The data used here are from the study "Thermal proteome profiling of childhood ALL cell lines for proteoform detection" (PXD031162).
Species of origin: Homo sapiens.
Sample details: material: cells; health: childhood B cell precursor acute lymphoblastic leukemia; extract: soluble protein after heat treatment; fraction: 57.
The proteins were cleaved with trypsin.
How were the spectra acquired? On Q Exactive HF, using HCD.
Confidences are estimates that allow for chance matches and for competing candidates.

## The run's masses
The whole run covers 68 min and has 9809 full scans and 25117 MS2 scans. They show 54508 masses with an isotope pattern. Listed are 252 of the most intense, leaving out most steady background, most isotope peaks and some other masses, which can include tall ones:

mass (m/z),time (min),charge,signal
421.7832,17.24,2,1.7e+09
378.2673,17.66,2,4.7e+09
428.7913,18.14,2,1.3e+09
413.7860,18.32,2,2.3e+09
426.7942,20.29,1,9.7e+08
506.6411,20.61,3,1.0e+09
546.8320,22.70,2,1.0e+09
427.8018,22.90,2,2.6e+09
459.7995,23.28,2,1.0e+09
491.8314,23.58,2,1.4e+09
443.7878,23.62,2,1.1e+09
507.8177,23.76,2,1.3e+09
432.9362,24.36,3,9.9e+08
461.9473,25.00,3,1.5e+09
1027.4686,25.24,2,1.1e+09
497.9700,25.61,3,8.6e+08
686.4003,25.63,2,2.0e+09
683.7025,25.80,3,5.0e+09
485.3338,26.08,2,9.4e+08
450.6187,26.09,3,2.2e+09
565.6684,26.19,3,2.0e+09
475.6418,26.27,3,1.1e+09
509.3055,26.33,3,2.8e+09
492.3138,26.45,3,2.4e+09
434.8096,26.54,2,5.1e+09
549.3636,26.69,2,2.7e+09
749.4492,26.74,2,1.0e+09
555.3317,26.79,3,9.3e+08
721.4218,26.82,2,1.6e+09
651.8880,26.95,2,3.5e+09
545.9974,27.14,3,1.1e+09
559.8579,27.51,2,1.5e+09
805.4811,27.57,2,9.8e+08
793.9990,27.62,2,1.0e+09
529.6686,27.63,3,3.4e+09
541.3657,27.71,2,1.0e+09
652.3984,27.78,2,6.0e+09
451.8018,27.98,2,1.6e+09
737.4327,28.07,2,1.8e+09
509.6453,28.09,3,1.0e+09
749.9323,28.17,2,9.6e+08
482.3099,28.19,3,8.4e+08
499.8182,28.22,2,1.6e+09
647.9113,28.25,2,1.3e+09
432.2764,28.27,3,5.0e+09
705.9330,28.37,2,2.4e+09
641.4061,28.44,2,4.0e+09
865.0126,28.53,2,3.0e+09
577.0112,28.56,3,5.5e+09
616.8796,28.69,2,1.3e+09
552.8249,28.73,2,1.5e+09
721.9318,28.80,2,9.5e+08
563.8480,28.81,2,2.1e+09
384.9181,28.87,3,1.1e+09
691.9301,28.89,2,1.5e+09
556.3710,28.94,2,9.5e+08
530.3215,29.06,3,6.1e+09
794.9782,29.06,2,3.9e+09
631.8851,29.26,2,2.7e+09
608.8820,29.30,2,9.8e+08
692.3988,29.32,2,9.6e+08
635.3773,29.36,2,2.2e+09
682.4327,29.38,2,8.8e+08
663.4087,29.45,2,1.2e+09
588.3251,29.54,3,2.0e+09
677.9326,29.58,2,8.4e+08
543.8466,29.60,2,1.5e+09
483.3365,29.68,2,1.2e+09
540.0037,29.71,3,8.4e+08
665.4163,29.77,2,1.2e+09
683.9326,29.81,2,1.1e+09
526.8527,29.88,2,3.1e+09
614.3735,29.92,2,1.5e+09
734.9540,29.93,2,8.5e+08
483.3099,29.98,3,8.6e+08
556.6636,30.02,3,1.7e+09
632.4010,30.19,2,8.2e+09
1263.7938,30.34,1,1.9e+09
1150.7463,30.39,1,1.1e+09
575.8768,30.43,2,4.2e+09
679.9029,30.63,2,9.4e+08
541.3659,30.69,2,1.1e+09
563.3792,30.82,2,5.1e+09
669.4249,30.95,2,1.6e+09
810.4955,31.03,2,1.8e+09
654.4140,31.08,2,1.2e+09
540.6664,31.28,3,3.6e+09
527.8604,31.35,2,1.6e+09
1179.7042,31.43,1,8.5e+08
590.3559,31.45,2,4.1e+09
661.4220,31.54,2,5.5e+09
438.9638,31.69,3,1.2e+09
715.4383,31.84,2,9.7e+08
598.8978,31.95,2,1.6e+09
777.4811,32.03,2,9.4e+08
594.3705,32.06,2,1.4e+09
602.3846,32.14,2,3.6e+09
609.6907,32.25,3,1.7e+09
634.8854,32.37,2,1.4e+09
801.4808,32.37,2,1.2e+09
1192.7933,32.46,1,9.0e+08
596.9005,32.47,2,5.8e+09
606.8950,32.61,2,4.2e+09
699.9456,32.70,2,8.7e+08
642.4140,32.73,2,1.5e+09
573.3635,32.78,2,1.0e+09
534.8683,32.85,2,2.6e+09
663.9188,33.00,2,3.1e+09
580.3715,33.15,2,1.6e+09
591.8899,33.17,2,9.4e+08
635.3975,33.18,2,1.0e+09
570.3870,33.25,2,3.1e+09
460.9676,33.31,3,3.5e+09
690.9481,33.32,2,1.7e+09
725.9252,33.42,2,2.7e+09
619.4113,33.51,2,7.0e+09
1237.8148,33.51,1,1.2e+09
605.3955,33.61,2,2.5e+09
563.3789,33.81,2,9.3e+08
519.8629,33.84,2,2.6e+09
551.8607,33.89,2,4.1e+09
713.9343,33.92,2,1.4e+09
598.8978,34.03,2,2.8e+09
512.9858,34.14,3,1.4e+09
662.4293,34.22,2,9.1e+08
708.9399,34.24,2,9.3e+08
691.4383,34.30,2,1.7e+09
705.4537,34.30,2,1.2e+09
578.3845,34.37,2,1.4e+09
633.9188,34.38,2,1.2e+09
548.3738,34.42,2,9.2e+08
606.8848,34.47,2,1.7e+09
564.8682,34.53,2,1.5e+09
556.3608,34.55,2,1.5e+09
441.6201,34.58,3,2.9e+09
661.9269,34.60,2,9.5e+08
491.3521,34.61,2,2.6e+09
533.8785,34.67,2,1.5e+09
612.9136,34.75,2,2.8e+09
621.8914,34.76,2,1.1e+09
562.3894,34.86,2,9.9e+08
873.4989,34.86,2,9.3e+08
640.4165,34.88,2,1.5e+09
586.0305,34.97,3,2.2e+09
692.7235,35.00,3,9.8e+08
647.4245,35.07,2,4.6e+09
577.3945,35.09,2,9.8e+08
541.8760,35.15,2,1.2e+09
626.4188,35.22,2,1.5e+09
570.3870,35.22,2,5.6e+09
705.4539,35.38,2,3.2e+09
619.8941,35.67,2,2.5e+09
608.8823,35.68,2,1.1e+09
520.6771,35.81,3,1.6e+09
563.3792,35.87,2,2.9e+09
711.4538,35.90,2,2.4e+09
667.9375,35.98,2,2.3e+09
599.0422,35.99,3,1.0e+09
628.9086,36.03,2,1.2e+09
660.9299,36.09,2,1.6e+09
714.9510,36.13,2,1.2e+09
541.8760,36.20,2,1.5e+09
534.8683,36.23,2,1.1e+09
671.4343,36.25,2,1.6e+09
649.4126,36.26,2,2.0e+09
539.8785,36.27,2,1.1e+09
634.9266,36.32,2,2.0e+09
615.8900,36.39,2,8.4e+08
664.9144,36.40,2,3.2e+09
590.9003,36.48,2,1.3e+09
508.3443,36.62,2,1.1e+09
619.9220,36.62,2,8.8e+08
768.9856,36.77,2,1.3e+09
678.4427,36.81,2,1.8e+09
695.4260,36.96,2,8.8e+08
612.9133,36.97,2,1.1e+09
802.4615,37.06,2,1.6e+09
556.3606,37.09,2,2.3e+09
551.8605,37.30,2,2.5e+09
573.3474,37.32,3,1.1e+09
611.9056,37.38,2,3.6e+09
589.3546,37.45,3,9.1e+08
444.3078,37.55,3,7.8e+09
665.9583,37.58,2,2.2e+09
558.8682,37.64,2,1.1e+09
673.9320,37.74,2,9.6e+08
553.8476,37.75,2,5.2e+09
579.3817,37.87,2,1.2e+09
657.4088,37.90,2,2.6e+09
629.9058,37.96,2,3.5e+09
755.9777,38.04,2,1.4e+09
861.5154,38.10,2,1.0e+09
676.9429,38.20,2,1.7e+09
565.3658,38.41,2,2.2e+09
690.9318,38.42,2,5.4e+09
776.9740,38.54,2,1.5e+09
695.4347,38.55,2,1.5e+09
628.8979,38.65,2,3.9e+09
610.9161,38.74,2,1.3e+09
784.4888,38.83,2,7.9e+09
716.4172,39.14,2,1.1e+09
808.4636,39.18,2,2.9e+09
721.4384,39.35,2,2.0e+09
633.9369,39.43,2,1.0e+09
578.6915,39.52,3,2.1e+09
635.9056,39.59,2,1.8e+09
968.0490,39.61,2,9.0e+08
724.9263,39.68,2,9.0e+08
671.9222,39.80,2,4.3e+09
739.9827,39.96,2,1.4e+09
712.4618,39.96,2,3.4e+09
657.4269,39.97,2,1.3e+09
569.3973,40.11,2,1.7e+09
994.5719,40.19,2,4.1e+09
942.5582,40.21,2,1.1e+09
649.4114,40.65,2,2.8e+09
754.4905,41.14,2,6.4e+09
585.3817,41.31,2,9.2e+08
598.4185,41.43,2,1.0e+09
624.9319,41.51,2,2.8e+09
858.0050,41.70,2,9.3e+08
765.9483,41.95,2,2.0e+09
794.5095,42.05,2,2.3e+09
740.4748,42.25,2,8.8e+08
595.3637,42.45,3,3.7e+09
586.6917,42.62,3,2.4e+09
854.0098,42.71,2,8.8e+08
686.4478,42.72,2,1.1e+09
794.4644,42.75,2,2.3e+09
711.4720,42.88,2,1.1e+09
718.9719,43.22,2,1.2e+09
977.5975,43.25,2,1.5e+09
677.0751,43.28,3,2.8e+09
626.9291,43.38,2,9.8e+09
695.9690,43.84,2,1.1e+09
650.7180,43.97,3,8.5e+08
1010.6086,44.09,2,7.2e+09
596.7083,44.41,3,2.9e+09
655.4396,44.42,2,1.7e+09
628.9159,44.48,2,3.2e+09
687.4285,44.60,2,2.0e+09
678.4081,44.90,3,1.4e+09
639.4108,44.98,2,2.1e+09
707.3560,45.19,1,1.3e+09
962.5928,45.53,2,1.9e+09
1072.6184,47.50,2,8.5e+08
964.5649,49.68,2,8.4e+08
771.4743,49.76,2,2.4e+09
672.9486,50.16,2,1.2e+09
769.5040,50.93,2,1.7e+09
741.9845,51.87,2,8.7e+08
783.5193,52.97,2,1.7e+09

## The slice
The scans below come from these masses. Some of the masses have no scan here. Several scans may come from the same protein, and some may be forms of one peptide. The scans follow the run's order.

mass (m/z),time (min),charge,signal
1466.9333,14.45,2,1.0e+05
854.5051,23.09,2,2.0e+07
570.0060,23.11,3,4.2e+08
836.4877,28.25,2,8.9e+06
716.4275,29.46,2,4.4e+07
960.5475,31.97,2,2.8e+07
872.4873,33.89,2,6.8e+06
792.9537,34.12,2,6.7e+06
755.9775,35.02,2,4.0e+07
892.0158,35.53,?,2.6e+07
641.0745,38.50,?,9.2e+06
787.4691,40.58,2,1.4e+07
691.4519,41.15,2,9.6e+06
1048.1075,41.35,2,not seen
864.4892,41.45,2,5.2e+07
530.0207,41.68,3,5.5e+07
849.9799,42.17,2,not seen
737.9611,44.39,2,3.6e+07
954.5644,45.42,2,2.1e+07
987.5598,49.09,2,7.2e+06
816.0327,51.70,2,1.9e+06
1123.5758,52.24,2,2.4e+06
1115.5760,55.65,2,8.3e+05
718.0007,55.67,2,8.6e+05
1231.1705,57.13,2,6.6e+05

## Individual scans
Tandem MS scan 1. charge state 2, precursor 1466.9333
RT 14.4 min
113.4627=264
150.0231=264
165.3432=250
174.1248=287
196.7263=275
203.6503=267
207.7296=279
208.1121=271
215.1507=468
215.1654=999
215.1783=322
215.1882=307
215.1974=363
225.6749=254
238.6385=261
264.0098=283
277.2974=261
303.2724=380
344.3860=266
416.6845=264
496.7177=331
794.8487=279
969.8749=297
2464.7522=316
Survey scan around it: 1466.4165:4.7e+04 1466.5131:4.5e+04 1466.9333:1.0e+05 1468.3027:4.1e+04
Fragment matches: nothing assigned
Top hit: unknown

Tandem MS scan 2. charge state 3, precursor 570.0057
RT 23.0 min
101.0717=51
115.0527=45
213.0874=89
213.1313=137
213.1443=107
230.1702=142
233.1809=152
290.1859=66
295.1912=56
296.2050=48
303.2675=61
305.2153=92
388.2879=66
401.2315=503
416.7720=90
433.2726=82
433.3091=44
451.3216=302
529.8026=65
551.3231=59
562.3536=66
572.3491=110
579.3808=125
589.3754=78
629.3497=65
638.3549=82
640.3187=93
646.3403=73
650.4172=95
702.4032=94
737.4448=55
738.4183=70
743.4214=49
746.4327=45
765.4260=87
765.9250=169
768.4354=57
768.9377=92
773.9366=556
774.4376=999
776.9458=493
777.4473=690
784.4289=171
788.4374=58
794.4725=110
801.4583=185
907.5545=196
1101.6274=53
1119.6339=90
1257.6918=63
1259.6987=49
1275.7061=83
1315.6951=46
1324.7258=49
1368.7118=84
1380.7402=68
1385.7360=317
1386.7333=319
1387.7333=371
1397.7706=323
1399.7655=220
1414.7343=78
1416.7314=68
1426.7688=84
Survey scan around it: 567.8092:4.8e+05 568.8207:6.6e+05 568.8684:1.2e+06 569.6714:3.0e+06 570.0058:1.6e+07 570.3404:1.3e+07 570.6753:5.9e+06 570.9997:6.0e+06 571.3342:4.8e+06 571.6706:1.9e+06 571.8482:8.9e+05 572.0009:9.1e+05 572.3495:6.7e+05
Fragment matches: y1 +K[TMTpro] at 451.3216, y2 +Q at 579.3808, y3 +A at 650.4172, y4 +S at 737.4448, y5 +G at 794.4725, y6 +L at 907.5545, y8 +PD at 1119.6339, b1 +[TMTpro]-Q at 433.2726, b2 +R at 589.3754, b2^2+ at 295.1912, b4 +PD at 801.4583, b4^2+ at 401.2315, b7^2+ +LGS at 529.8026, b9 +AQ at 1257.6918, b9^2+ at 629.3497, y1-18 at 433.3091, y2-17 at 562.3536, y5-17 at 777.4473, y8-18 at 1101.6274, b2-17 at 572.3491, b4-17 at 784.4289, immonium Q at 101.0717, tag ion at 305.2153
Top hit: [TMTpro]-QRPDLGSAQK[TMTpro] (prob. 99%)
From: DNA replication licensing factor MCM4 (MCM4, P33991)

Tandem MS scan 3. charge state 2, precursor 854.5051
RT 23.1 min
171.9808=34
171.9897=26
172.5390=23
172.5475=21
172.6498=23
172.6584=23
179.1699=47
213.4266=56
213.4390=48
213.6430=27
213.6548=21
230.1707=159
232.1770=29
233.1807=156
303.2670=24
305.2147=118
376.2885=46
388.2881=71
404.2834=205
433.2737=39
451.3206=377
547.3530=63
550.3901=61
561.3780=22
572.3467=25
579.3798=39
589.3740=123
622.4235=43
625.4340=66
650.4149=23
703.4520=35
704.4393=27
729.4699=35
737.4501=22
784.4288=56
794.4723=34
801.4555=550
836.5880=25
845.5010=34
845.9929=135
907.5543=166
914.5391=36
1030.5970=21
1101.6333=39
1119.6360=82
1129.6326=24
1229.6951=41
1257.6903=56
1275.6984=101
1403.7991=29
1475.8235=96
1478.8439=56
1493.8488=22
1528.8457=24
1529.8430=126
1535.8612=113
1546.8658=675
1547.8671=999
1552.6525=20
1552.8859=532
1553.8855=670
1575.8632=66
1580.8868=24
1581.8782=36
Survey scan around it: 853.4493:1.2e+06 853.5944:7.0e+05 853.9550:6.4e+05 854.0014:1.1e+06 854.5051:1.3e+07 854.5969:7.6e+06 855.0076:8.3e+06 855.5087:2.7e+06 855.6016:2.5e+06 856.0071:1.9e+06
Same neutral mass as scan 2, in a different charge state and at about the same time. The peaks in common include that scan's b9, y1, y2, y3, y4, y5, y6 and y8.
Fragment matches: y1 +K[TMTpro] at 451.3206, y2 +Q at 579.3798, y3 +A at 650.4149, y4 +S at 737.4501, y5 +G at 794.4723, y6 +L at 907.5543, y8 +PD at 1119.6360, b1 +[TMTpro]-Q at 433.2737, b2 +R at 589.3740, b4 +PD at 801.4555, b5 +L at 914.5391, b8 +GSA at 1129.6326, b9 +Q at 1257.6903, y8-18 at 1101.6333, b2-17 at 572.3467, b4-17 at 784.4288, a2 at 561.3780, a9 at 1229.6951, precursor-18^2+ at 845.5010, precursor-17^2+ at 845.9929, tag ion at 305.2147
Top hit: [TMTpro]-QRPDLGSAQK[TMTpro] (prob. 99%)
From: DNA replication licensing factor MCM4 (MCM4, P33991)

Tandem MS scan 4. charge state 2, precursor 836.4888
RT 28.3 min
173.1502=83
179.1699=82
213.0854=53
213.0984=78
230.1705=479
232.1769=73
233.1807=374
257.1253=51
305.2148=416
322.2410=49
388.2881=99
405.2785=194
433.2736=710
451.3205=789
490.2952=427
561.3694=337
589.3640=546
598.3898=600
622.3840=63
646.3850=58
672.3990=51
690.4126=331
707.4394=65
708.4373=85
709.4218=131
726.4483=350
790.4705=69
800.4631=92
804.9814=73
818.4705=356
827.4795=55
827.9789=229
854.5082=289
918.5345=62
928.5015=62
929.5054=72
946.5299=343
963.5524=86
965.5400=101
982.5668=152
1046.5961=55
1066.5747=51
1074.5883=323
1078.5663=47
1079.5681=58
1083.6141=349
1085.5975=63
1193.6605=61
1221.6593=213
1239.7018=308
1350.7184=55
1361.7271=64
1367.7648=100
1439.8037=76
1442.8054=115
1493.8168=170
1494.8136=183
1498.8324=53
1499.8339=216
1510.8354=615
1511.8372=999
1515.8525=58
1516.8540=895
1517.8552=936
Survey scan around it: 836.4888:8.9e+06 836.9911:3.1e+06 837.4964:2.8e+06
Fragment matches: y1 +K[TMTpro] at 451.3205, y2 +F at 598.3898, y3 +Q at 726.4483, y4 +Q at 854.5082, y5 +Q at 982.5668, y6 +T at 1083.6141, y8 +GV at 1239.7018, b1 +[TMTpro]-Q at 433.2736, b2 +G at 490.2952, b3 +V at 589.3640, b4 +T at 690.4126, b5 +Q at 818.4705, b6 +Q at 946.5299, b7 +Q at 1074.5883, b8 +F at 1221.6593, y3-18 at 708.4373, y3-17 at 709.4218, y5-17 at 965.5400, b4-18 at 672.3990, b5-18 at 800.4631, b6-17 at 929.5054, a1 at 405.2785, a3 at 561.3694, a5 at 790.4705, a6 at 918.5345, a7 at 1046.5961, a8 at 1193.6605, precursor-18^2+ at 827.4795, precursor-17^2+ at 827.9789, int QQ at 257.1253, tag ion at 305.2148
Top hit: [TMTpro]-QGVTQQQFK[TMTpro] (prob. 99%)
From: Proteasome activator complex subunit 4 (PSME4, Q14997)

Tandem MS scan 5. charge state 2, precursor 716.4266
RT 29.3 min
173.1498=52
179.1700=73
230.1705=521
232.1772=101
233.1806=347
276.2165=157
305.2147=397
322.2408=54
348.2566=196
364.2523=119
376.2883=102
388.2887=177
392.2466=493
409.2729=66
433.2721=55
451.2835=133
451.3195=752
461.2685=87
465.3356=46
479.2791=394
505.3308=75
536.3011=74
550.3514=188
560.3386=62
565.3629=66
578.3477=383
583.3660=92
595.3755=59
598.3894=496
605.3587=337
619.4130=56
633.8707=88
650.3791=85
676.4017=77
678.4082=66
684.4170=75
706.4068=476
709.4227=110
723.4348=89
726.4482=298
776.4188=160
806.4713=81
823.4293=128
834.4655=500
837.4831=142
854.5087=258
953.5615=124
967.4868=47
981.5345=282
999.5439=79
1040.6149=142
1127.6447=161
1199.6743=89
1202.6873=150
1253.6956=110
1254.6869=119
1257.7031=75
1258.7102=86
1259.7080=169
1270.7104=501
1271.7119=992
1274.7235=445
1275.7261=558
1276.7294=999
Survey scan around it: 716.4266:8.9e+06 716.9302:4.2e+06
Fragment matches: y1 +K[TMTpro] at 451.3195, y2 +F at 598.3894, y3 +Q at 726.4482, y4 +Q at 854.5087, y6 +SV at 1040.6149, b1 +[TMTpro]-S at 392.2466, b2 +S at 479.2791, b3 +V at 578.3477, b4 +Q at 706.4068, b5 +Q at 834.4655, b6 +F at 981.5345, y3-17 at 709.4227, y4-17 at 837.4831, b2-18 at 461.2685, b3-18 at 560.3386, a1 at 364.2523, a2 at 451.2835, a3 at 550.3514, a4 at 678.4082, a5 at 806.4713, tag ion at 305.2147
Top hit: [TMTpro]-SSVQQFK[TMTpro] (prob. 99%)
From: Ubiquilin-1 (UBQLN1, Q9UMX0) (or a close relative)

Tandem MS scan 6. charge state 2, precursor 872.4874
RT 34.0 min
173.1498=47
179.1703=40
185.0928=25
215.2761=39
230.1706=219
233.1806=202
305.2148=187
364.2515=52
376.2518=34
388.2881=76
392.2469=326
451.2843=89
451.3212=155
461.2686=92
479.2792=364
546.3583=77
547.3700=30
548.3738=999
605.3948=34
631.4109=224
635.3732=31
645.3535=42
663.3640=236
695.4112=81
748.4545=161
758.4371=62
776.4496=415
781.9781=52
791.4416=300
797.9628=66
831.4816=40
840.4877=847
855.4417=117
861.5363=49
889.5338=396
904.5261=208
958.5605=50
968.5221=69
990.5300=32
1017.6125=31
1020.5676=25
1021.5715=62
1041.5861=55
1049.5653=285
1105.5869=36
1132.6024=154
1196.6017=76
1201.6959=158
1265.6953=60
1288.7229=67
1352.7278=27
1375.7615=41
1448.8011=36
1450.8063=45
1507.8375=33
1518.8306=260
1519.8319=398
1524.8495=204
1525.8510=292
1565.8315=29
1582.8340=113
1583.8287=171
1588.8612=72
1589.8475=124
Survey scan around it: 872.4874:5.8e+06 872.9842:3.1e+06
Fragment matches: y1 +K[TMTpro] at 451.3212, y2 +P at 548.3738, y3 +M[Oxidation] at 695.4112, y4 +C[Carbamidomethyl] at 855.4417, y5 +I at 968.5221, y8 +PSI at 1265.6953, y9 +S at 1352.7278, b1 +[TMTpro]-S at 392.2469, b2 +S at 479.2792, b4 +PS at 663.3640, b5 +I at 776.4496, b6 +I at 889.5338, b7 +C[Carbamidomethyl] at 1049.5653, b8 +M[Oxidation] at 1196.6017, y3-64 at 631.4109, y4-64 at 791.4416, y5-64 at 904.5261, y6-64 at 1017.6125, y8-64 at 1201.6959, y9-64 at 1288.7229, b2-18 at 461.2686, b4-18 at 645.3535, b5-18 at 758.4371, b8-64 at 1132.6024, a1 at 364.2515, a2 at 451.2843, a4 at 635.3732, a5 at 748.4545, a6 at 861.5363, a7 at 1021.5715, precursor-64^2+ at 840.4877, int SP at 185.0928, tag ion at 305.2148
Top hit: [TMTpro]-SSPSIIC[Carbamidomethyl]M[Oxidation]PK[TMTpro] (prob. 99%)
From: CCR4-NOT transcription complex subunit 2 (CNOT2, Q9NZN8)

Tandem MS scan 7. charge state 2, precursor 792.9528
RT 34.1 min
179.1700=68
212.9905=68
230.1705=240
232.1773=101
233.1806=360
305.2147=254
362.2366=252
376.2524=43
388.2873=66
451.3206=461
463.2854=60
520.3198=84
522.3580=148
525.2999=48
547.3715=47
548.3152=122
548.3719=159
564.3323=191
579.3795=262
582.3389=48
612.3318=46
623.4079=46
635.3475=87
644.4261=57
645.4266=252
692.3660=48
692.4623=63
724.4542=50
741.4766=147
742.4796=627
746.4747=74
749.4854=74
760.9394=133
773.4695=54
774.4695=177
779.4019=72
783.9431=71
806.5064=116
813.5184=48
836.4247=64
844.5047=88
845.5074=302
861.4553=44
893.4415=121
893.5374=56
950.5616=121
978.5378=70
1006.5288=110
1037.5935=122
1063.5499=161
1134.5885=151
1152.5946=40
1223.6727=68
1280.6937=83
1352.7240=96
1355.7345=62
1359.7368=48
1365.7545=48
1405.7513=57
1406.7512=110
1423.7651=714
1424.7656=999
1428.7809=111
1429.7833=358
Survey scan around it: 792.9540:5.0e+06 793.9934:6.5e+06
Fragment matches: y1 +K[TMTpro] at 451.3206, y2 +A at 522.3580, y3 +G at 579.3795, y4 +L at 692.4623, y5 +G at 749.4854, y6 +G at 806.5064, y7 +S at 893.5374, y8 +G at 950.5616, y9 +S at 1037.5935, y10 +W at 1223.6727, b1 +[TMTpro]-G at 362.2366, b2 +W at 548.3152, b3 +S at 635.3475, b4 +G at 692.3660, b5 +S at 779.4019, b6 +G at 836.4247, b7 +G at 893.4415, b8 +L at 1006.5288, b9 +G at 1063.5499, b10 +A at 1134.5885, a2 at 520.3198, a8 at 978.5378, precursor-18^2+ at 783.9431, tag ion at 305.2147
Top hit: [TMTpro]-GWSGSGGLGAK[TMTpro] (prob. 99%)
From: Calcium homeostasis endoplasmic reticulum protein (CHERP, Q8IWX8)

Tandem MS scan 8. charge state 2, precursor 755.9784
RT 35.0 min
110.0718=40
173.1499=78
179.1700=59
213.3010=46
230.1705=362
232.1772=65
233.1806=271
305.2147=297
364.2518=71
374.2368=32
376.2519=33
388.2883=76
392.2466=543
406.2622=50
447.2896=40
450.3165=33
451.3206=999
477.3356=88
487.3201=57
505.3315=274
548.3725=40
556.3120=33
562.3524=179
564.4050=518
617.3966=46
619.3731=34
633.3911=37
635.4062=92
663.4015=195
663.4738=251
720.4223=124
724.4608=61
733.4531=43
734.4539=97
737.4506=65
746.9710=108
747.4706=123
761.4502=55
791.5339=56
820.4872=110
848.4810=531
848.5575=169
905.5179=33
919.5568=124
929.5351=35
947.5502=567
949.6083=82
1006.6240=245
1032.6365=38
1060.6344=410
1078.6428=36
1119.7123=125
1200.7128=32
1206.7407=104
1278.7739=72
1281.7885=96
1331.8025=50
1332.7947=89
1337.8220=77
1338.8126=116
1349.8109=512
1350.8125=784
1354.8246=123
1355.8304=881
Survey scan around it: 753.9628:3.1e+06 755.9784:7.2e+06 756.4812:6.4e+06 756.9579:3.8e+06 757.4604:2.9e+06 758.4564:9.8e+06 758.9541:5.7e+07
Fragment matches: y1 +K[TMTpro] at 451.3206, y2 +I at 564.4050, y3 +V at 663.4738, y4 +Q at 791.5339, y5 +G at 848.5575, y6 +T at 949.6083, y7 +G at 1006.6240, y8 +L at 1119.7123, b1 +[TMTpro]-S at 392.2466, b2 +L at 505.3315, b3 +G at 562.3524, b4 +T at 663.4015, b5 +G at 720.4223, b6 +Q at 848.4810, b7 +V at 947.5502, b8 +I at 1060.6344, b2-18 at 487.3201, b7-18 at 929.5351, a1 at 364.2518, a2 at 477.3356, a4 at 635.4062, a6 at 820.4872, a7 at 919.5568, a8 at 1032.6365, precursor-18^2+ at 746.9710, precursor-17^2+ at 747.4706, tag ion at 305.2147
Top hit: [TMTpro]-SLGTGQVIK[TMTpro] (prob. 99%)
From: Peptidyl-prolyl cis-trans isomerase FKBP2 (FKBP2, P26885)

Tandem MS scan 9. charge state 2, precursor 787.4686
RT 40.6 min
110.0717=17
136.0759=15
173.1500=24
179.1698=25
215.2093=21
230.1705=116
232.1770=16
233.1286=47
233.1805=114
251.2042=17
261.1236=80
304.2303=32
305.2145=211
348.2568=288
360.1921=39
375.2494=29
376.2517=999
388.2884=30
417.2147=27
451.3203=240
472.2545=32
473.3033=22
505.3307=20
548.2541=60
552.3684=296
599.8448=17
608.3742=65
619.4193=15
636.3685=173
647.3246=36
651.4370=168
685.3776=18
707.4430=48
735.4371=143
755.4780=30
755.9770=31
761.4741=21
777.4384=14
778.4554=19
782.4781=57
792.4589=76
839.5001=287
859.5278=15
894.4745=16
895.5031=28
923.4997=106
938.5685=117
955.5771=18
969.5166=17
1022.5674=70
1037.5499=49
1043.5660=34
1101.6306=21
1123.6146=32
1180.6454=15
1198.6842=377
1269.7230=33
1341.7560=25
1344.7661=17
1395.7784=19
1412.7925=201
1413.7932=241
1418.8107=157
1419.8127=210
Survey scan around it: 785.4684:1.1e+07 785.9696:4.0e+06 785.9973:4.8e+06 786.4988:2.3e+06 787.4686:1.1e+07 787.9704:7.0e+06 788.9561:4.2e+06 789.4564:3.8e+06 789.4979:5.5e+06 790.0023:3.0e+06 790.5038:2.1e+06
Fragment matches: y1 +K[TMTpro] at 451.3203, y2 +T at 552.3684, y3 +V at 651.4370, y4 +M at 782.4781, y5 +G at 839.5001, y6 +V at 938.5685, y7 +Y at 1101.6306, y8 +P at 1198.6842, y8^2+ at 599.8448, b1 +[TMTpro]-A at 376.2517, b2 +P at 473.3033, b3 +Y at 636.3685, b4 +V at 735.4371, b5 +G at 792.4589, b6 +M at 923.4997, b7 +V at 1022.5674, b8 +T at 1123.6146, a1 at 348.2568, a3 at 608.3742, a4 at 707.4430, a6 at 895.5031, precursor-18^2+ at 778.4554, int PY-28 at 233.1286, int PY at 261.1236, int PYV at 360.1921, int PYVG at 417.2147, int PYVGM at 548.2541, int PYVGMV at 647.3246, immonium Y at 136.0759, tag ion at 305.2145
Top hit: [TMTpro]-APYVGMVTK[TMTpro] (prob. 99%)
From: CCR4-NOT transcription complex subunit 2 (CNOT2, Q9NZN8)

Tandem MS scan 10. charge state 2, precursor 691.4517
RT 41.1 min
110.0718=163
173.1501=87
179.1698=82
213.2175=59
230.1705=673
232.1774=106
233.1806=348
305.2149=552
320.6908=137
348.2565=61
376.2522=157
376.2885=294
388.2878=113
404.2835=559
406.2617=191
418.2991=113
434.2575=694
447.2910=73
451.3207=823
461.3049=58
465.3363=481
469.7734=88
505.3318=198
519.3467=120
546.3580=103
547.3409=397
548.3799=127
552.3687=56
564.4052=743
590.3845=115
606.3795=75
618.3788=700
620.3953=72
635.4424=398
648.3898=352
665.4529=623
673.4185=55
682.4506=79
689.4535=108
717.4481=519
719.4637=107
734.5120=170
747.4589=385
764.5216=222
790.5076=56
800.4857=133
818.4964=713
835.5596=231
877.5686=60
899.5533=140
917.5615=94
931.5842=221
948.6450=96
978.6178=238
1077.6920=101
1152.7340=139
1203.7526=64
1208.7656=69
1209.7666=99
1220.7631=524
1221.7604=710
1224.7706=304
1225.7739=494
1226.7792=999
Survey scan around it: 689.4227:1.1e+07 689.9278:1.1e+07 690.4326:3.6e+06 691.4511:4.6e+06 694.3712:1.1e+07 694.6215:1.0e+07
Fragment matches: y1 +K[TMTpro] at 451.3207, y2 +L at 564.4052, y3 +A at 635.4424, y4 +V at 734.5120, y5 +E[Methyl] at 877.5686, y6 +T at 978.6178, b1 +[TMTpro]-V at 404.2835, b2 +T at 505.3318, b3 +E[Methyl] at 648.3898, b4 +V at 747.4589, b5 +A at 818.4964, b6 +L at 931.5842, b5-18 at 800.4857, a1 at 376.2885, a3 at 620.3953, a4 at 719.4637, precursor-18^2+ at 682.4506, tag ion at 305.2149
Top hit: [TMTpro]-VTE[Methyl]VALK[TMTpro] (prob. 90%)
From: A-kinase anchor protein 12 (AKAP12, Q02952)

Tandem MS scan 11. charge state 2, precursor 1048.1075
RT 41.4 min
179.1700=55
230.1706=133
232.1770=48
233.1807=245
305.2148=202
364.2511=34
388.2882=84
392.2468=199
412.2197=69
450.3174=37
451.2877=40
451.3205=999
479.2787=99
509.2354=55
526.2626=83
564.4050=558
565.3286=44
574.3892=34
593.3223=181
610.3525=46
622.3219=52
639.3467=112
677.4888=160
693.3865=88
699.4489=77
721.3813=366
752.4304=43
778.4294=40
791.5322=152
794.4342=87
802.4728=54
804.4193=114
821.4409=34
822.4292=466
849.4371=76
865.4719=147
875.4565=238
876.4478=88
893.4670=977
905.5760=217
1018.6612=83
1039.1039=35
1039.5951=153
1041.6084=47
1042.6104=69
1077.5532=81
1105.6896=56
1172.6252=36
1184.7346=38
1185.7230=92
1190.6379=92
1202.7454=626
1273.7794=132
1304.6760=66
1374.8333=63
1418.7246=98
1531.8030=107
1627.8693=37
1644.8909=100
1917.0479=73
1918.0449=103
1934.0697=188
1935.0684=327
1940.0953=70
Fragment matches: y1 +K[TMTpro] at 451.3205, y2 +I at 564.4050, y3 +I at 677.4888, y4 +N at 791.5322, y5 +N at 905.5760, y6 +L at 1018.6612, y7 +S at 1105.6896, y8 +P at 1202.7454, y9 +A at 1273.7794, y10 +T at 1374.8333, b1 +[TMTpro]-S at 392.2468, b2 +S at 479.2787, b3 +N at 593.3223, b4 +Q at 721.3813, b5 +T at 822.4292, b6 +A at 893.4670, b8 +PS at 1077.5532, b9 +L at 1190.6379, b10 +N at 1304.6760, b11 +N at 1418.7246, b12 +I at 1531.8030, b13 +I at 1644.8909, y8-18 at 1184.7346, y8-17 at 1185.7230, b5-18 at 804.4193, b6-18 at 875.4565, b6-17 at 876.4478, b9-18 at 1172.6252, b13-17 at 1627.8693, a1 at 364.2511, a2 at 451.2877, a3 at 565.3286, a4 at 693.3865, a5 at 794.4342, a6 at 865.4719, precursor-18^2+ at 1039.1039, precursor-17^2+ at 1039.5951, int PSLN at 412.2197, int PSLNN at 526.2626, int PSLNNI at 639.3467, tag ion at 305.2148
Top hit: [TMTpro]-SSNQTAPSLNNIIK[TMTpro] (prob. 99%)
From: Centrosomal protein of 131 kDa (CEP131, Q9UPN4)

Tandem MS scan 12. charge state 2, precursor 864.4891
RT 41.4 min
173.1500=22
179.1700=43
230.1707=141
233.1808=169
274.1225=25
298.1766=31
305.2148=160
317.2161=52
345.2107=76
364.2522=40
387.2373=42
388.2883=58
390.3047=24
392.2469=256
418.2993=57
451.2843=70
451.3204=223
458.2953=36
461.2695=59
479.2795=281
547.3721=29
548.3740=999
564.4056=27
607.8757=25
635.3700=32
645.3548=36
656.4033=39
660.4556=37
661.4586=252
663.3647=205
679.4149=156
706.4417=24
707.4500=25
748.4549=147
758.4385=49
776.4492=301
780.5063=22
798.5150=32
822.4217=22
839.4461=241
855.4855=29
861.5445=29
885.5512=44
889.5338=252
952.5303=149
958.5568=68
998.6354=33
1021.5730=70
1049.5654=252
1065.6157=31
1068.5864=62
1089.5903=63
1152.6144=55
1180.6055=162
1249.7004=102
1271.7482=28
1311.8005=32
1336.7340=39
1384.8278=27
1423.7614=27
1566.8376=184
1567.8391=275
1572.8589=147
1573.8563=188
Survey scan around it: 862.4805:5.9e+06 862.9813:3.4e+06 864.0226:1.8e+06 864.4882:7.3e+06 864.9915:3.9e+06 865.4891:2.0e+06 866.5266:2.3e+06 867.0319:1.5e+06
Compared with scan 6, this peptide measures about 16.00 Da lighter. Recurring here: that scan's b1, b2, b4, b5, b6, b7, y1 and y2. Moved by the same mass: scan 6's b8 to 1180.6055, y3 to 679.4149, y4 to 839.4461, y5 to 952.5303, y8 to 1249.7004.
Fragment matches: y1 +K[TMTpro] at 451.3204, y2 +P at 548.3740, y3 +M at 679.4149, y4 +C[Carbamidomethyl] at 839.4461, y5 +I at 952.5303, y6 +I at 1065.6157, y8 +PS at 1249.7004, y9 +S at 1336.7340, b1 +[TMTpro]-S at 392.2469, b2 +S at 479.2795, b4 +PS at 663.3647, b5 +I at 776.4492, b6 +I at 889.5338, b7 +C[Carbamidomethyl] at 1049.5654, b8 +M at 1180.6055, y4-17 at 822.4217, b2-18 at 461.2695, b4-18 at 645.3548, b5-18 at 758.4385, a1 at 364.2522, a2 at 451.2843, a4 at 635.3700, a5 at 748.4549, a6 at 861.5445, a7 at 1021.5730, a8 at 1152.6144, precursor-18^2+ at 855.4855, int IC[Carbamidomethyl] at 274.1225, int PSI at 298.1766, tag ion at 305.2148
Top hit: [TMTpro]-SSPSIIC[Carbamidomethyl]MPK[TMTpro] (prob. 99%)
From: CCR4-NOT transcription complex subunit 2 (CNOT2, Q9NZN8)

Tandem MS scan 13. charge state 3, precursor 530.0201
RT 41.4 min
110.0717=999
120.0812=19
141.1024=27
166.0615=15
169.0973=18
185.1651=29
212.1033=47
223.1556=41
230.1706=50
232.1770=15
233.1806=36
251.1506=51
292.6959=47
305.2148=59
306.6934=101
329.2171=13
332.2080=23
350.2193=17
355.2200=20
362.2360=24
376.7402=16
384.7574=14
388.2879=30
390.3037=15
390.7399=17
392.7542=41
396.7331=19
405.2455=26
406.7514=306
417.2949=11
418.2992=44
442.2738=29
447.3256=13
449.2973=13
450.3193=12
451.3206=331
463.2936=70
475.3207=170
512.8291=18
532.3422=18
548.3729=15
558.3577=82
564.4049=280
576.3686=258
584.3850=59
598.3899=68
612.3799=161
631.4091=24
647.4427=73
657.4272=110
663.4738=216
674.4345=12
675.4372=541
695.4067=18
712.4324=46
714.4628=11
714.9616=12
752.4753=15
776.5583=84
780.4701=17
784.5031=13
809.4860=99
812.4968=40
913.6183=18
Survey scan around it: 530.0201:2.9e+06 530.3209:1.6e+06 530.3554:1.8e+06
Fragment matches: y1 +K[TMTpro] at 451.3206, y2 +I at 564.4049, y3 +V at 663.4738, y4 +L at 776.5583, y5 +H at 913.6183, b1 +[TMTpro]-G at 362.2360, b2 +L at 475.3207, b3 +T at 576.3686, b4 +V at 675.4372, b5 +H at 812.4968, b5^2+ at 406.7514, b6^2+ +L at 463.2936, b7^2+ +V at 512.8291, b3-18 at 558.3577, b4-18 at 657.4272, a2 at 447.3256, a3 at 548.3729, a4 at 647.4427, a5 at 784.5031, int HL-28 at 223.1556, int HL at 251.1506, int VHL at 350.2193, immonium H at 110.0717, tag ion at 305.2148
Top hit: [TMTpro]-GLTVHLVIK[TMTpro] (prob. 99%)
From: Ubiquilin-1 (UBQLN1, Q9UMX0) (or a close relative)

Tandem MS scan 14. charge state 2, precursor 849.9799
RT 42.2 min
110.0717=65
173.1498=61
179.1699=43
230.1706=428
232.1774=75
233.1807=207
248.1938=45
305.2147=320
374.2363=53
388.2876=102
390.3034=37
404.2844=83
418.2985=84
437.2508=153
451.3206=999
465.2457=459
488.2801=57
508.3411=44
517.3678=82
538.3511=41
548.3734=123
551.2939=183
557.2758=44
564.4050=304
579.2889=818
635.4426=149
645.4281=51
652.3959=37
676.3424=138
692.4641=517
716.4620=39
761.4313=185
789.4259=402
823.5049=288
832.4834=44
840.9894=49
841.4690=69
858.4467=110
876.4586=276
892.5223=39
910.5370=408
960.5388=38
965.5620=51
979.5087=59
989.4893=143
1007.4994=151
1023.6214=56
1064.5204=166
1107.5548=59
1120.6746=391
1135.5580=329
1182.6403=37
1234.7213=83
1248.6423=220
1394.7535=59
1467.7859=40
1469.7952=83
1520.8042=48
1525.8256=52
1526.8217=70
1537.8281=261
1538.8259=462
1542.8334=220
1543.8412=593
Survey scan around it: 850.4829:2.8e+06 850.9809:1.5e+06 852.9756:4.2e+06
Fragment matches: y1 +K[TMTpro] at 451.3206, y2 +I at 564.4050, y3 +A at 635.4426, y4 +G at 692.4641, y5 +M at 823.5049, y6 +S at 910.5370, y7 +L at 1023.6214, y8 +P at 1120.6746, y9 +N at 1234.7213, b1 +[TMTpro]-C[Carbamidomethyl] at 465.2457, b2 +N at 579.2889, b3 +P at 676.3424, b4 +L at 789.4259, b5 +S at 876.4586, b6 +M at 1007.4994, b7 +G at 1064.5204, b8 +A at 1135.5580, b9 +I at 1248.6423, y6-18 at 892.5223, b5-18 at 858.4467, b6-18 at 989.4893, a1 at 437.2508, a2 at 551.2939, a4 at 761.4313, a6 at 979.5087, precursor-17^2+ at 841.4690, int PLSMGA at 557.2758, tag ion at 305.2147
Top hit: [TMTpro]-C[Carbamidomethyl]NPLSMGAIK[TMTpro] (prob. 99%)
From: Palmitoyl-protein thioesterase 1 (PPT1, P50897)

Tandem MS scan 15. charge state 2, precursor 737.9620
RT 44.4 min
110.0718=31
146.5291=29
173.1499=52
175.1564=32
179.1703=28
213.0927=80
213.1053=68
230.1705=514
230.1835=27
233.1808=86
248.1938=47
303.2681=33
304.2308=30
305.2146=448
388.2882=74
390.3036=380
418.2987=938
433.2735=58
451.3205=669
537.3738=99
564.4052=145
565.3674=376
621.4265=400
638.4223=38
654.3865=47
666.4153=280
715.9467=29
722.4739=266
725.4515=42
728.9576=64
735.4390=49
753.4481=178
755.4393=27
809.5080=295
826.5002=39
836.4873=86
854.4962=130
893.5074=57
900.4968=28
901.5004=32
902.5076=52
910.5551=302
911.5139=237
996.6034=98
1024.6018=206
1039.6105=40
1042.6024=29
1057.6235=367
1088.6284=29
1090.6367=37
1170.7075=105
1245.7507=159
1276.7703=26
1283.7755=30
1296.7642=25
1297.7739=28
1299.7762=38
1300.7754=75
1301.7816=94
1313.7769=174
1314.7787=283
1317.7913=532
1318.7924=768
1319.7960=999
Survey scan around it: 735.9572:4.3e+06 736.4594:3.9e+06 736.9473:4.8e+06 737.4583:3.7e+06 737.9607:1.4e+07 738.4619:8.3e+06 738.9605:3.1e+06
Fragment matches: y1 +K[TMTpro] at 451.3205, y2 +L at 564.4052, y3 +G at 621.4265, y4 +T at 722.4739, y5 +S at 809.5080, y6 +T at 910.5551, y7 +F at 1057.6235, b1 +[TMTpro]-L at 418.2987, b2 +F at 565.3674, b3 +T at 666.4153, b4 +S at 753.4481, b5 +T at 854.4962, b6 +G at 911.5139, b7 +L at 1024.6018, y7-18 at 1039.6105, b4-18 at 735.4390, b5-18 at 836.4873, b6-18 at 893.5074, a1 at 390.3036, a2 at 537.3738, a3 at 638.4223, a4 at 725.4515, a5 at 826.5002, a7 at 996.6034, precursor-18^2+ at 728.9576, tag ion at 305.2146
Top hit: [TMTpro]-LFTSTGLK[TMTpro] (prob. 99%)
From: A-kinase anchor protein 12 (AKAP12, Q02952)

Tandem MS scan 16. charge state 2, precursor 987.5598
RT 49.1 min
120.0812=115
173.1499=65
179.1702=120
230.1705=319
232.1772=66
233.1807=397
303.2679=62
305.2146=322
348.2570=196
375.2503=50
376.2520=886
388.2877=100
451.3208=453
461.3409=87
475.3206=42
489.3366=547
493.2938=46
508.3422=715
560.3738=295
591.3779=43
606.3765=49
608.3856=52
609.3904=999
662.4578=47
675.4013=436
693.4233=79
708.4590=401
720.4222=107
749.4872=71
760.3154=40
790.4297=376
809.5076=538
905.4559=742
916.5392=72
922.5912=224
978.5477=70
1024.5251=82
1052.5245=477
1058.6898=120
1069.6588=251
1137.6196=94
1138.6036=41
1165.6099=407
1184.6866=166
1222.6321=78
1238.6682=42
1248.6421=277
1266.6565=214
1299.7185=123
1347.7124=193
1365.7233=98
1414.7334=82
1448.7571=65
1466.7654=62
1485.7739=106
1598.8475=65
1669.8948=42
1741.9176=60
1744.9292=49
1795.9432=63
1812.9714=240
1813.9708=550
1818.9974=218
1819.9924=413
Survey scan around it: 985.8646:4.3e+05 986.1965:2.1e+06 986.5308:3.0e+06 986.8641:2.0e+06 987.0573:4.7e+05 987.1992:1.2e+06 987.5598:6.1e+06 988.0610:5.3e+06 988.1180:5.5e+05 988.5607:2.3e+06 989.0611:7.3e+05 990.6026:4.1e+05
Fragment matches: y1 +K[TMTpro] at 451.3208, y2 +G at 508.3422, y3 +T at 609.3904, y4 +V at 708.4590, y5 +T at 809.5076, y6 +L at 922.5912, y7 +F at 1069.6588, y8 +D at 1184.6866, y9 +D at 1299.7185, y10 +D at 1414.7334, y11 +A at 1485.7739, b1 +[TMTpro]-A at 376.2520, b2 +L at 489.3366, b3 +A at 560.3738, b4 +D at 675.4013, b5 +D at 790.4297, b6 +D at 905.4559, b7 +F at 1052.5245, b8 +L at 1165.6099, b9 +T at 1266.6565, b10 +V at 1365.7233, b11 +T at 1466.7654, y3-18 at 591.3779, b9-18 at 1248.6421, b10-18 at 1347.7124, b11-18 at 1448.7571, a1 at 348.2570, a2 at 461.3409, a7 at 1024.5251, a8 at 1137.6196, a9 at 1238.6682, precursor-18^2+ at 978.5477, immonium F at 120.0812, tag ion at 305.2146
Top hit: [TMTpro]-ALADDDFLTVTGK[TMTpro] (prob. 99%)
From: DNA replication licensing factor MCM4 (MCM4, P33991)

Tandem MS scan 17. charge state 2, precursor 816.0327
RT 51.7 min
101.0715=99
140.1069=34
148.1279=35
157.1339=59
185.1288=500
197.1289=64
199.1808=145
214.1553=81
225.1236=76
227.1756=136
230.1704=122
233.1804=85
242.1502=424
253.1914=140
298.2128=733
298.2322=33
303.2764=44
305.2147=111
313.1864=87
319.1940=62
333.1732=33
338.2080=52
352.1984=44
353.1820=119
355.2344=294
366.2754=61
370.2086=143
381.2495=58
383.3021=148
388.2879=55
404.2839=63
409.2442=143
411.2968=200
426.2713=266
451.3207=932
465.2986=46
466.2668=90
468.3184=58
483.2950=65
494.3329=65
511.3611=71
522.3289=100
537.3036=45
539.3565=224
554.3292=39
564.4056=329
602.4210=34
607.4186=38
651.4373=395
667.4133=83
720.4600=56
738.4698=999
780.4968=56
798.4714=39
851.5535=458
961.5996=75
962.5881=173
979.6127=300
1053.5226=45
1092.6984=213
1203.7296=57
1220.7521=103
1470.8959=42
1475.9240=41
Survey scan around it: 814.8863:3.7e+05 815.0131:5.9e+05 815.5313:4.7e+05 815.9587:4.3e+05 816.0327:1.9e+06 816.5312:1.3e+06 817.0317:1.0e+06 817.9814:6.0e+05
Fragment matches: y1 +K[TMTpro] at 451.3207, y2 +I at 564.4056, y3 +S at 651.4373, y4 +S at 738.4698, y5 +I at 851.5535, y6 +Q at 979.6127, y7 +L at 1092.6984, y8 +Q at 1220.7521, b2 +LA at 185.1288, b3 +L at 298.2128, b4 +I at 411.2968, b5 +Q at 539.3565, b7 +LQ at 780.4968, y4-18 at 720.4600, y6-18 at 961.5996, y8-17 at 1203.7296, b5-17 at 522.3289, a2 at 157.1339, a4 at 383.3021, a5 at 511.3611, int LI-28 at 199.1808, int IQ-28 at 214.1553, int LI at 227.1756, int IQ at 242.1502, int LIQ at 355.2344, int QLQ at 370.2086, int ALIQ at 426.2713, int LIQL at 468.3184, int IQLQ at 483.2950, immonium Q at 101.0715, tag ion at 305.2147
Top hit: LALIQLQISSIK[TMTpro] (prob. 90%)
From: Omega-amidase NIT2 (NIT2, Q9NQR4)

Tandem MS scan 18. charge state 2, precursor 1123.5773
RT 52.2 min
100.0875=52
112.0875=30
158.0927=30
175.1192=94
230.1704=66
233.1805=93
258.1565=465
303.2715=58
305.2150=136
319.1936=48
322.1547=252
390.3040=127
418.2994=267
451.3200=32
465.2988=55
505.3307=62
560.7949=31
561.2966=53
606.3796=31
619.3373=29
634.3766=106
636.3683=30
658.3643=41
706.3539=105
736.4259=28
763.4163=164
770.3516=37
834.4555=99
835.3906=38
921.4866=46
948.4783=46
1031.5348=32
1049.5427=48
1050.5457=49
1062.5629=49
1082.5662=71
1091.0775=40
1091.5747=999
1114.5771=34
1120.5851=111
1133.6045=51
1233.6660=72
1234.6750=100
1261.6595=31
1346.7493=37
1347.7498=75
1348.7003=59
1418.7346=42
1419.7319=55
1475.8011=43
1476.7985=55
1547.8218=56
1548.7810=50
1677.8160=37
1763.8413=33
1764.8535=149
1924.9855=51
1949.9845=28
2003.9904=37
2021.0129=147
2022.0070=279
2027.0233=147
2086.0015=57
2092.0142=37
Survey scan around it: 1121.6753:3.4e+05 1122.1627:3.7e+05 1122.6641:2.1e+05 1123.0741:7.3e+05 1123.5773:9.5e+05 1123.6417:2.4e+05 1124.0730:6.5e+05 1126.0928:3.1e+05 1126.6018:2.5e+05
Fragment matches: y1 +R at 175.1192, y2 +M[Oxidation] at 322.1547, y6 at 770.3516, y12^2+ at 706.3539, b1 +[TMTpro]-L at 418.2994, b2 +S at 505.3307, b3 +E at 634.3766, b4 +E at 763.4163, b5 +A at 834.4555, b6 +S at 921.4866, b7 +Q at 1049.5427, b8 +A at 1120.5851, b9 +L at 1233.6660, b10 +I at 1346.7493, b11 +E at 1475.8011, y1-17 at 158.0927, y2-64 at 258.1565, y7-64 at 835.3906, y8-64 at 948.4783, y13-64 at 1418.7346, y16-64 at 1763.8413, b7-18 at 1031.5348, a1 at 390.3040, a3 at 606.3796, precursor-64^2+ at 1091.0775, immonium R-17 at 112.0875, tag ion at 305.2150, b7 13C at 1050.5457, precursor-64^2+ 13C at 1091.5747, b9 13C at 1234.6750, b10 13C at 1347.7498, y13-64 13C at 1419.7319, b11 13C at 1476.7985, y16-64 13C at 1764.8535
Top hit: [TMTpro]-LSEEASQALIEAYVDM[Oxidation]R at M+1 (prob. 99%)
From: DNA replication licensing factor MCM4 (MCM4, P33991)

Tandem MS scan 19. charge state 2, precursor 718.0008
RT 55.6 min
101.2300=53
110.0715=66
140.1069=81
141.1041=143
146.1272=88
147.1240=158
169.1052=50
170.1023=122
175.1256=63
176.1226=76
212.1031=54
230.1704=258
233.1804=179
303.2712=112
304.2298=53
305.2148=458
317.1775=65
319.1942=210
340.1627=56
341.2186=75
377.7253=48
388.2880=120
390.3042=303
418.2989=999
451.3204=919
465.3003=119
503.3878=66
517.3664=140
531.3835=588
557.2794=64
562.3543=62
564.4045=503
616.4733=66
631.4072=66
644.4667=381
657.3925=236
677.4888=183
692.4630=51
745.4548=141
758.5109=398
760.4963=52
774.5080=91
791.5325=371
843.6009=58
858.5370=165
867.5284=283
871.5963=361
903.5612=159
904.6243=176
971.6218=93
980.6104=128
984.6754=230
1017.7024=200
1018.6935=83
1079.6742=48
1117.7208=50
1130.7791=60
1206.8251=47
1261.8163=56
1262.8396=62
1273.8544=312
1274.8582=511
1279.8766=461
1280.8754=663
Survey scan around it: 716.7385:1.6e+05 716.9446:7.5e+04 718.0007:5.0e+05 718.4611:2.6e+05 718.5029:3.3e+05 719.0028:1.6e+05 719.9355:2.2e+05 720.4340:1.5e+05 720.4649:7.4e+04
Fragment matches: y1 +K[TMTpro] at 451.3204, y2 +L at 564.4045, y3 +L at 677.4888, y4 +N at 791.5325, y5 +I at 904.6243, y6 +L at 1017.7024, b1 +[TMTpro]-L at 418.2989, b2 +L at 531.3835, b3 +I at 644.4667, b4 +N at 758.5109, b5 +L at 871.5963, b6 +L at 984.6754, y4-17 at 774.5080, a1 at 390.3042, a2 at 503.3878, a3 at 616.4733, a5 at 843.6009, int LIN at 341.2186, tag ion at 305.2148
Top hit: [TMTpro]-LLINLLK[TMTpro] (prob. 65%) or [TMTpro]-ILINLIK[TMTpro] (prob. 20%)
The I/L forms fit the peaks equally well.
From: Proteasome activator complex subunit 4 (PSME4, Q14997) (or a close relative)

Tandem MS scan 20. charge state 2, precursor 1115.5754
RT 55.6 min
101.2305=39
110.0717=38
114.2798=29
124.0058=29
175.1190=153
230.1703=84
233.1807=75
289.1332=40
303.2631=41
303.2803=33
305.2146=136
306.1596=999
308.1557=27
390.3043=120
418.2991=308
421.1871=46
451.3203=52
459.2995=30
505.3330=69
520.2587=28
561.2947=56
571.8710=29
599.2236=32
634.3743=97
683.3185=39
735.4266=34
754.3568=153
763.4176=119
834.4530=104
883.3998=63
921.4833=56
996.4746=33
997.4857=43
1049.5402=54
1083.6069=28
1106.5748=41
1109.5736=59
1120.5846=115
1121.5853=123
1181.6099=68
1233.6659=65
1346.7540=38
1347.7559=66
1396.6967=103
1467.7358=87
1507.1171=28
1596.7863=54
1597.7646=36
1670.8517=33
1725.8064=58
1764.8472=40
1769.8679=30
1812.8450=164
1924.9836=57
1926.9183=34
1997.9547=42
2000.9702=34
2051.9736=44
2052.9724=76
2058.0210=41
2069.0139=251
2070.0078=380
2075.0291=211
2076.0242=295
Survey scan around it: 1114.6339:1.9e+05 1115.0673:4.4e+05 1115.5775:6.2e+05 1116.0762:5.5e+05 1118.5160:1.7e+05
Fragment matches: y1 +R at 175.1190, y2 +M at 306.1596, y3 +D at 421.1871, y4 +V at 520.2587, y5 +Y at 683.3185, y6 +A at 754.3568, y7 +E at 883.3998, y8 +I at 996.4746, y9 +L at 1109.5736, b1 +[TMTpro]-L at 418.2991, b2 +S at 505.3330, b3 +E at 634.3743, b4 +E at 763.4176, b5 +A at 834.4530, b6 +S at 921.4833, b7 +Q at 1049.5402, b8 +A at 1120.5846, b9 +L at 1233.6659, b10 +I at 1346.7540, y2-17 at 289.1332, a1 at 390.3043, a4 at 735.4266, tag ion at 305.2146, y8 13C at 997.4857, b8 13C at 1121.5853, b10 13C at 1347.7559
Top hit: [TMTpro]-LSEEASQALIEAYVDMR at M+1 (prob. 20%) or [TMTpro]-LSEEASQ[Deamidated]ALIEAYVDMR (prob. 5%)
Either deamidation, or the instrument picked a heavier isotope.
From: DNA replication licensing factor MCM4 (MCM4, P33991), if the peptide is right

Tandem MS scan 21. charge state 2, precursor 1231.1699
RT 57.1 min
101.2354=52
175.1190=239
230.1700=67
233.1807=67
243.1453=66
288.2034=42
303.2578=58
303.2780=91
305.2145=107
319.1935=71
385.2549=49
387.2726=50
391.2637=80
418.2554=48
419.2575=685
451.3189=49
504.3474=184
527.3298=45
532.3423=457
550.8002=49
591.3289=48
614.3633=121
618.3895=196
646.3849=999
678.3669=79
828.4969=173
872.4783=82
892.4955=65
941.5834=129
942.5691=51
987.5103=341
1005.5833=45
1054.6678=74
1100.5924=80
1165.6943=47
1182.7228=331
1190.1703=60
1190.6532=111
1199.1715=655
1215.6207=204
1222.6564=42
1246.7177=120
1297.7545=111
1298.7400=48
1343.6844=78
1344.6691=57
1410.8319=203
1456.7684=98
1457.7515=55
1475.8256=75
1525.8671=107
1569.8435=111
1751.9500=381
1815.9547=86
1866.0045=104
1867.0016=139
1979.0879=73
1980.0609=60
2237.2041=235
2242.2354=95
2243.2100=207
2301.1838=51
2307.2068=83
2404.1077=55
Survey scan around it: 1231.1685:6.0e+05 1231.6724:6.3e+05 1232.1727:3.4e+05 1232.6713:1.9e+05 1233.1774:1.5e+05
Fragment matches: y1 +R at 175.1190, y2 +I at 288.2034, y3 +V at 387.2726, y5 +GM[Oxidation] at 591.3289, y6 +S at 678.3669, y8 +TI at 892.4955, y9 +I at 1005.5833, y11 +QL at 1246.7177, y16 at 1815.9547, b1 +[TMTpro]-N at 419.2575, b2 +L at 532.3423, b3 +N at 646.3849, b5 +PE at 872.4783, b6 +D at 987.5103, b7 +I at 1100.5924, b8 +D at 1215.6207, b9 +Q at 1343.6844, b10 +L at 1456.7684, b11 +I at 1569.8435, y5-64 at 527.3298, y6-64 at 614.3633, y8-64 at 828.4969, y9-64 at 941.5834, y10-64 at 1054.6678, y11-64 at 1182.7228, y12-64 at 1297.7545, y13-64 at 1410.8319, y14-64 at 1525.8671, y16-64 at 1751.9500, y17-64 at 1866.0045, y18-64 at 1979.0879, a1 at 391.2637, a2 at 504.3474, a3 at 618.3895, precursor-64^2+ at 1199.1715, precursor-17^2+ at 1222.6564, tag ion at 305.2145, y17-64 13C at 1867.0016
Top hit: [TMTpro]-NLNPEDIDQLITISGM[Oxidation]VIR (prob. 99%)
From: DNA replication licensing factor MCM4 (MCM4, P33991)

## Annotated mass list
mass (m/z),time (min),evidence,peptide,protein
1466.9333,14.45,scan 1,no label,-
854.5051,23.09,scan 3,[TMTpro]-QRPDLGSAQK[TMTpro],MCM4
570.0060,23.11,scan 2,[TMTpro]-QRPDLGSAQK[TMTpro],MCM4
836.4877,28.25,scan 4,[TMTpro]-QGVTQQQFK[TMTpro],PSME4
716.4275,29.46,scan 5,[TMTpro]-SSVQQFK[TMTpro],UBQLN1 (or a close relative)
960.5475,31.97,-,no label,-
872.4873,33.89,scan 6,[TMTpro]-SSPSIIC[Carbamidomethyl]M[Oxidation]PK[TMTpro],CNOT2
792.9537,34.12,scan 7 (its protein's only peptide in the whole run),[TMTpro]-GWSGSGGLGAK[TMTpro],CHERP (rests on one peptide)
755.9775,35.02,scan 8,[TMTpro]-SLGTGQVIK[TMTpro],FKBP2
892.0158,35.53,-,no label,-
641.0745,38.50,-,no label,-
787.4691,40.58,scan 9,[TMTpro]-APYVGMVTK[TMTpro],CNOT2
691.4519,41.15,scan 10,[TMTpro]-VTE[Methyl]VALK[TMTpro],AKAP12
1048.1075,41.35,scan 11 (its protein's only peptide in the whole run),[TMTpro]-SSNQTAPSLNNIIK[TMTpro],CEP131 (rests on one peptide)
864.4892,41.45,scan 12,[TMTpro]-SSPSIIC[Carbamidomethyl]MPK[TMTpro],CNOT2
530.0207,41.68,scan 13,[TMTpro]-GLTVHLVIK[TMTpro],UBQLN1 (or a close relative)
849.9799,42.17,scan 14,[TMTpro]-C[Carbamidomethyl]NPLSMGAIK[TMTpro],PPT1
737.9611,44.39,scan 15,[TMTpro]-LFTSTGLK[TMTpro],AKAP12
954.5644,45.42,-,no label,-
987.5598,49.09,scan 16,[TMTpro]-ALADDDFLTVTGK[TMTpro],MCM4
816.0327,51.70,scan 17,LALIQLQISSIK[TMTpro],NIT2
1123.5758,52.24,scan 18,[TMTpro]-LSEEASQALIEAYVDM[Oxidation]R at M+1,MCM4
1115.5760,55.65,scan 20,[TMTpro]-LSEEASQALIEAYVDMR at M+1 (only a guess),"MCM4, if the peptide is right"
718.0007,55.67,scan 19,[TMTpro]-LLINLLK[TMTpro] (I or L uncertain),PSME4 (or a close relative)
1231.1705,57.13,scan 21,[TMTpro]-NLNPEDIDQLITISGM[Oxidation]VIR,MCM4

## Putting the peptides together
- Scans 2, 3, 16, 18 and 21: 4 peptides of DNA replication licensing factor MCM4 (MCM4, P33991). These scans cover residues 114-123, 273-291, 702-718 and 846-858 of its 863 residues. Scan 20 may belong here too.
- Scans 4 and 19: 2 peptides of Proteasome activator complex subunit 4 (PSME4, Q14997). These scans cover residues 122-128 and 1017-1025 of its 1843 residues. 1 of the peptides could also come from a close relative.
- Scans 5 and 13: 2 peptides of Ubiquilin-1 (UBQLN1, Q9UMX0). These scans cover residues 56-62 and 99-107 of its 589 residues. Each could also come from a close relative.
- Scans 6, 9 and 12: 2 peptides of CCR4-NOT transcription complex subunit 2 (CNOT2, Q9NZN8). These scans cover residues 169-178 and 256-264 of its 540 residues.
- Scans 10 and 15: 2 peptides of A-kinase anchor protein 12 (AKAP12, Q02952). These scans cover residues 519-526 and 1299-1305 of its 1782 residues.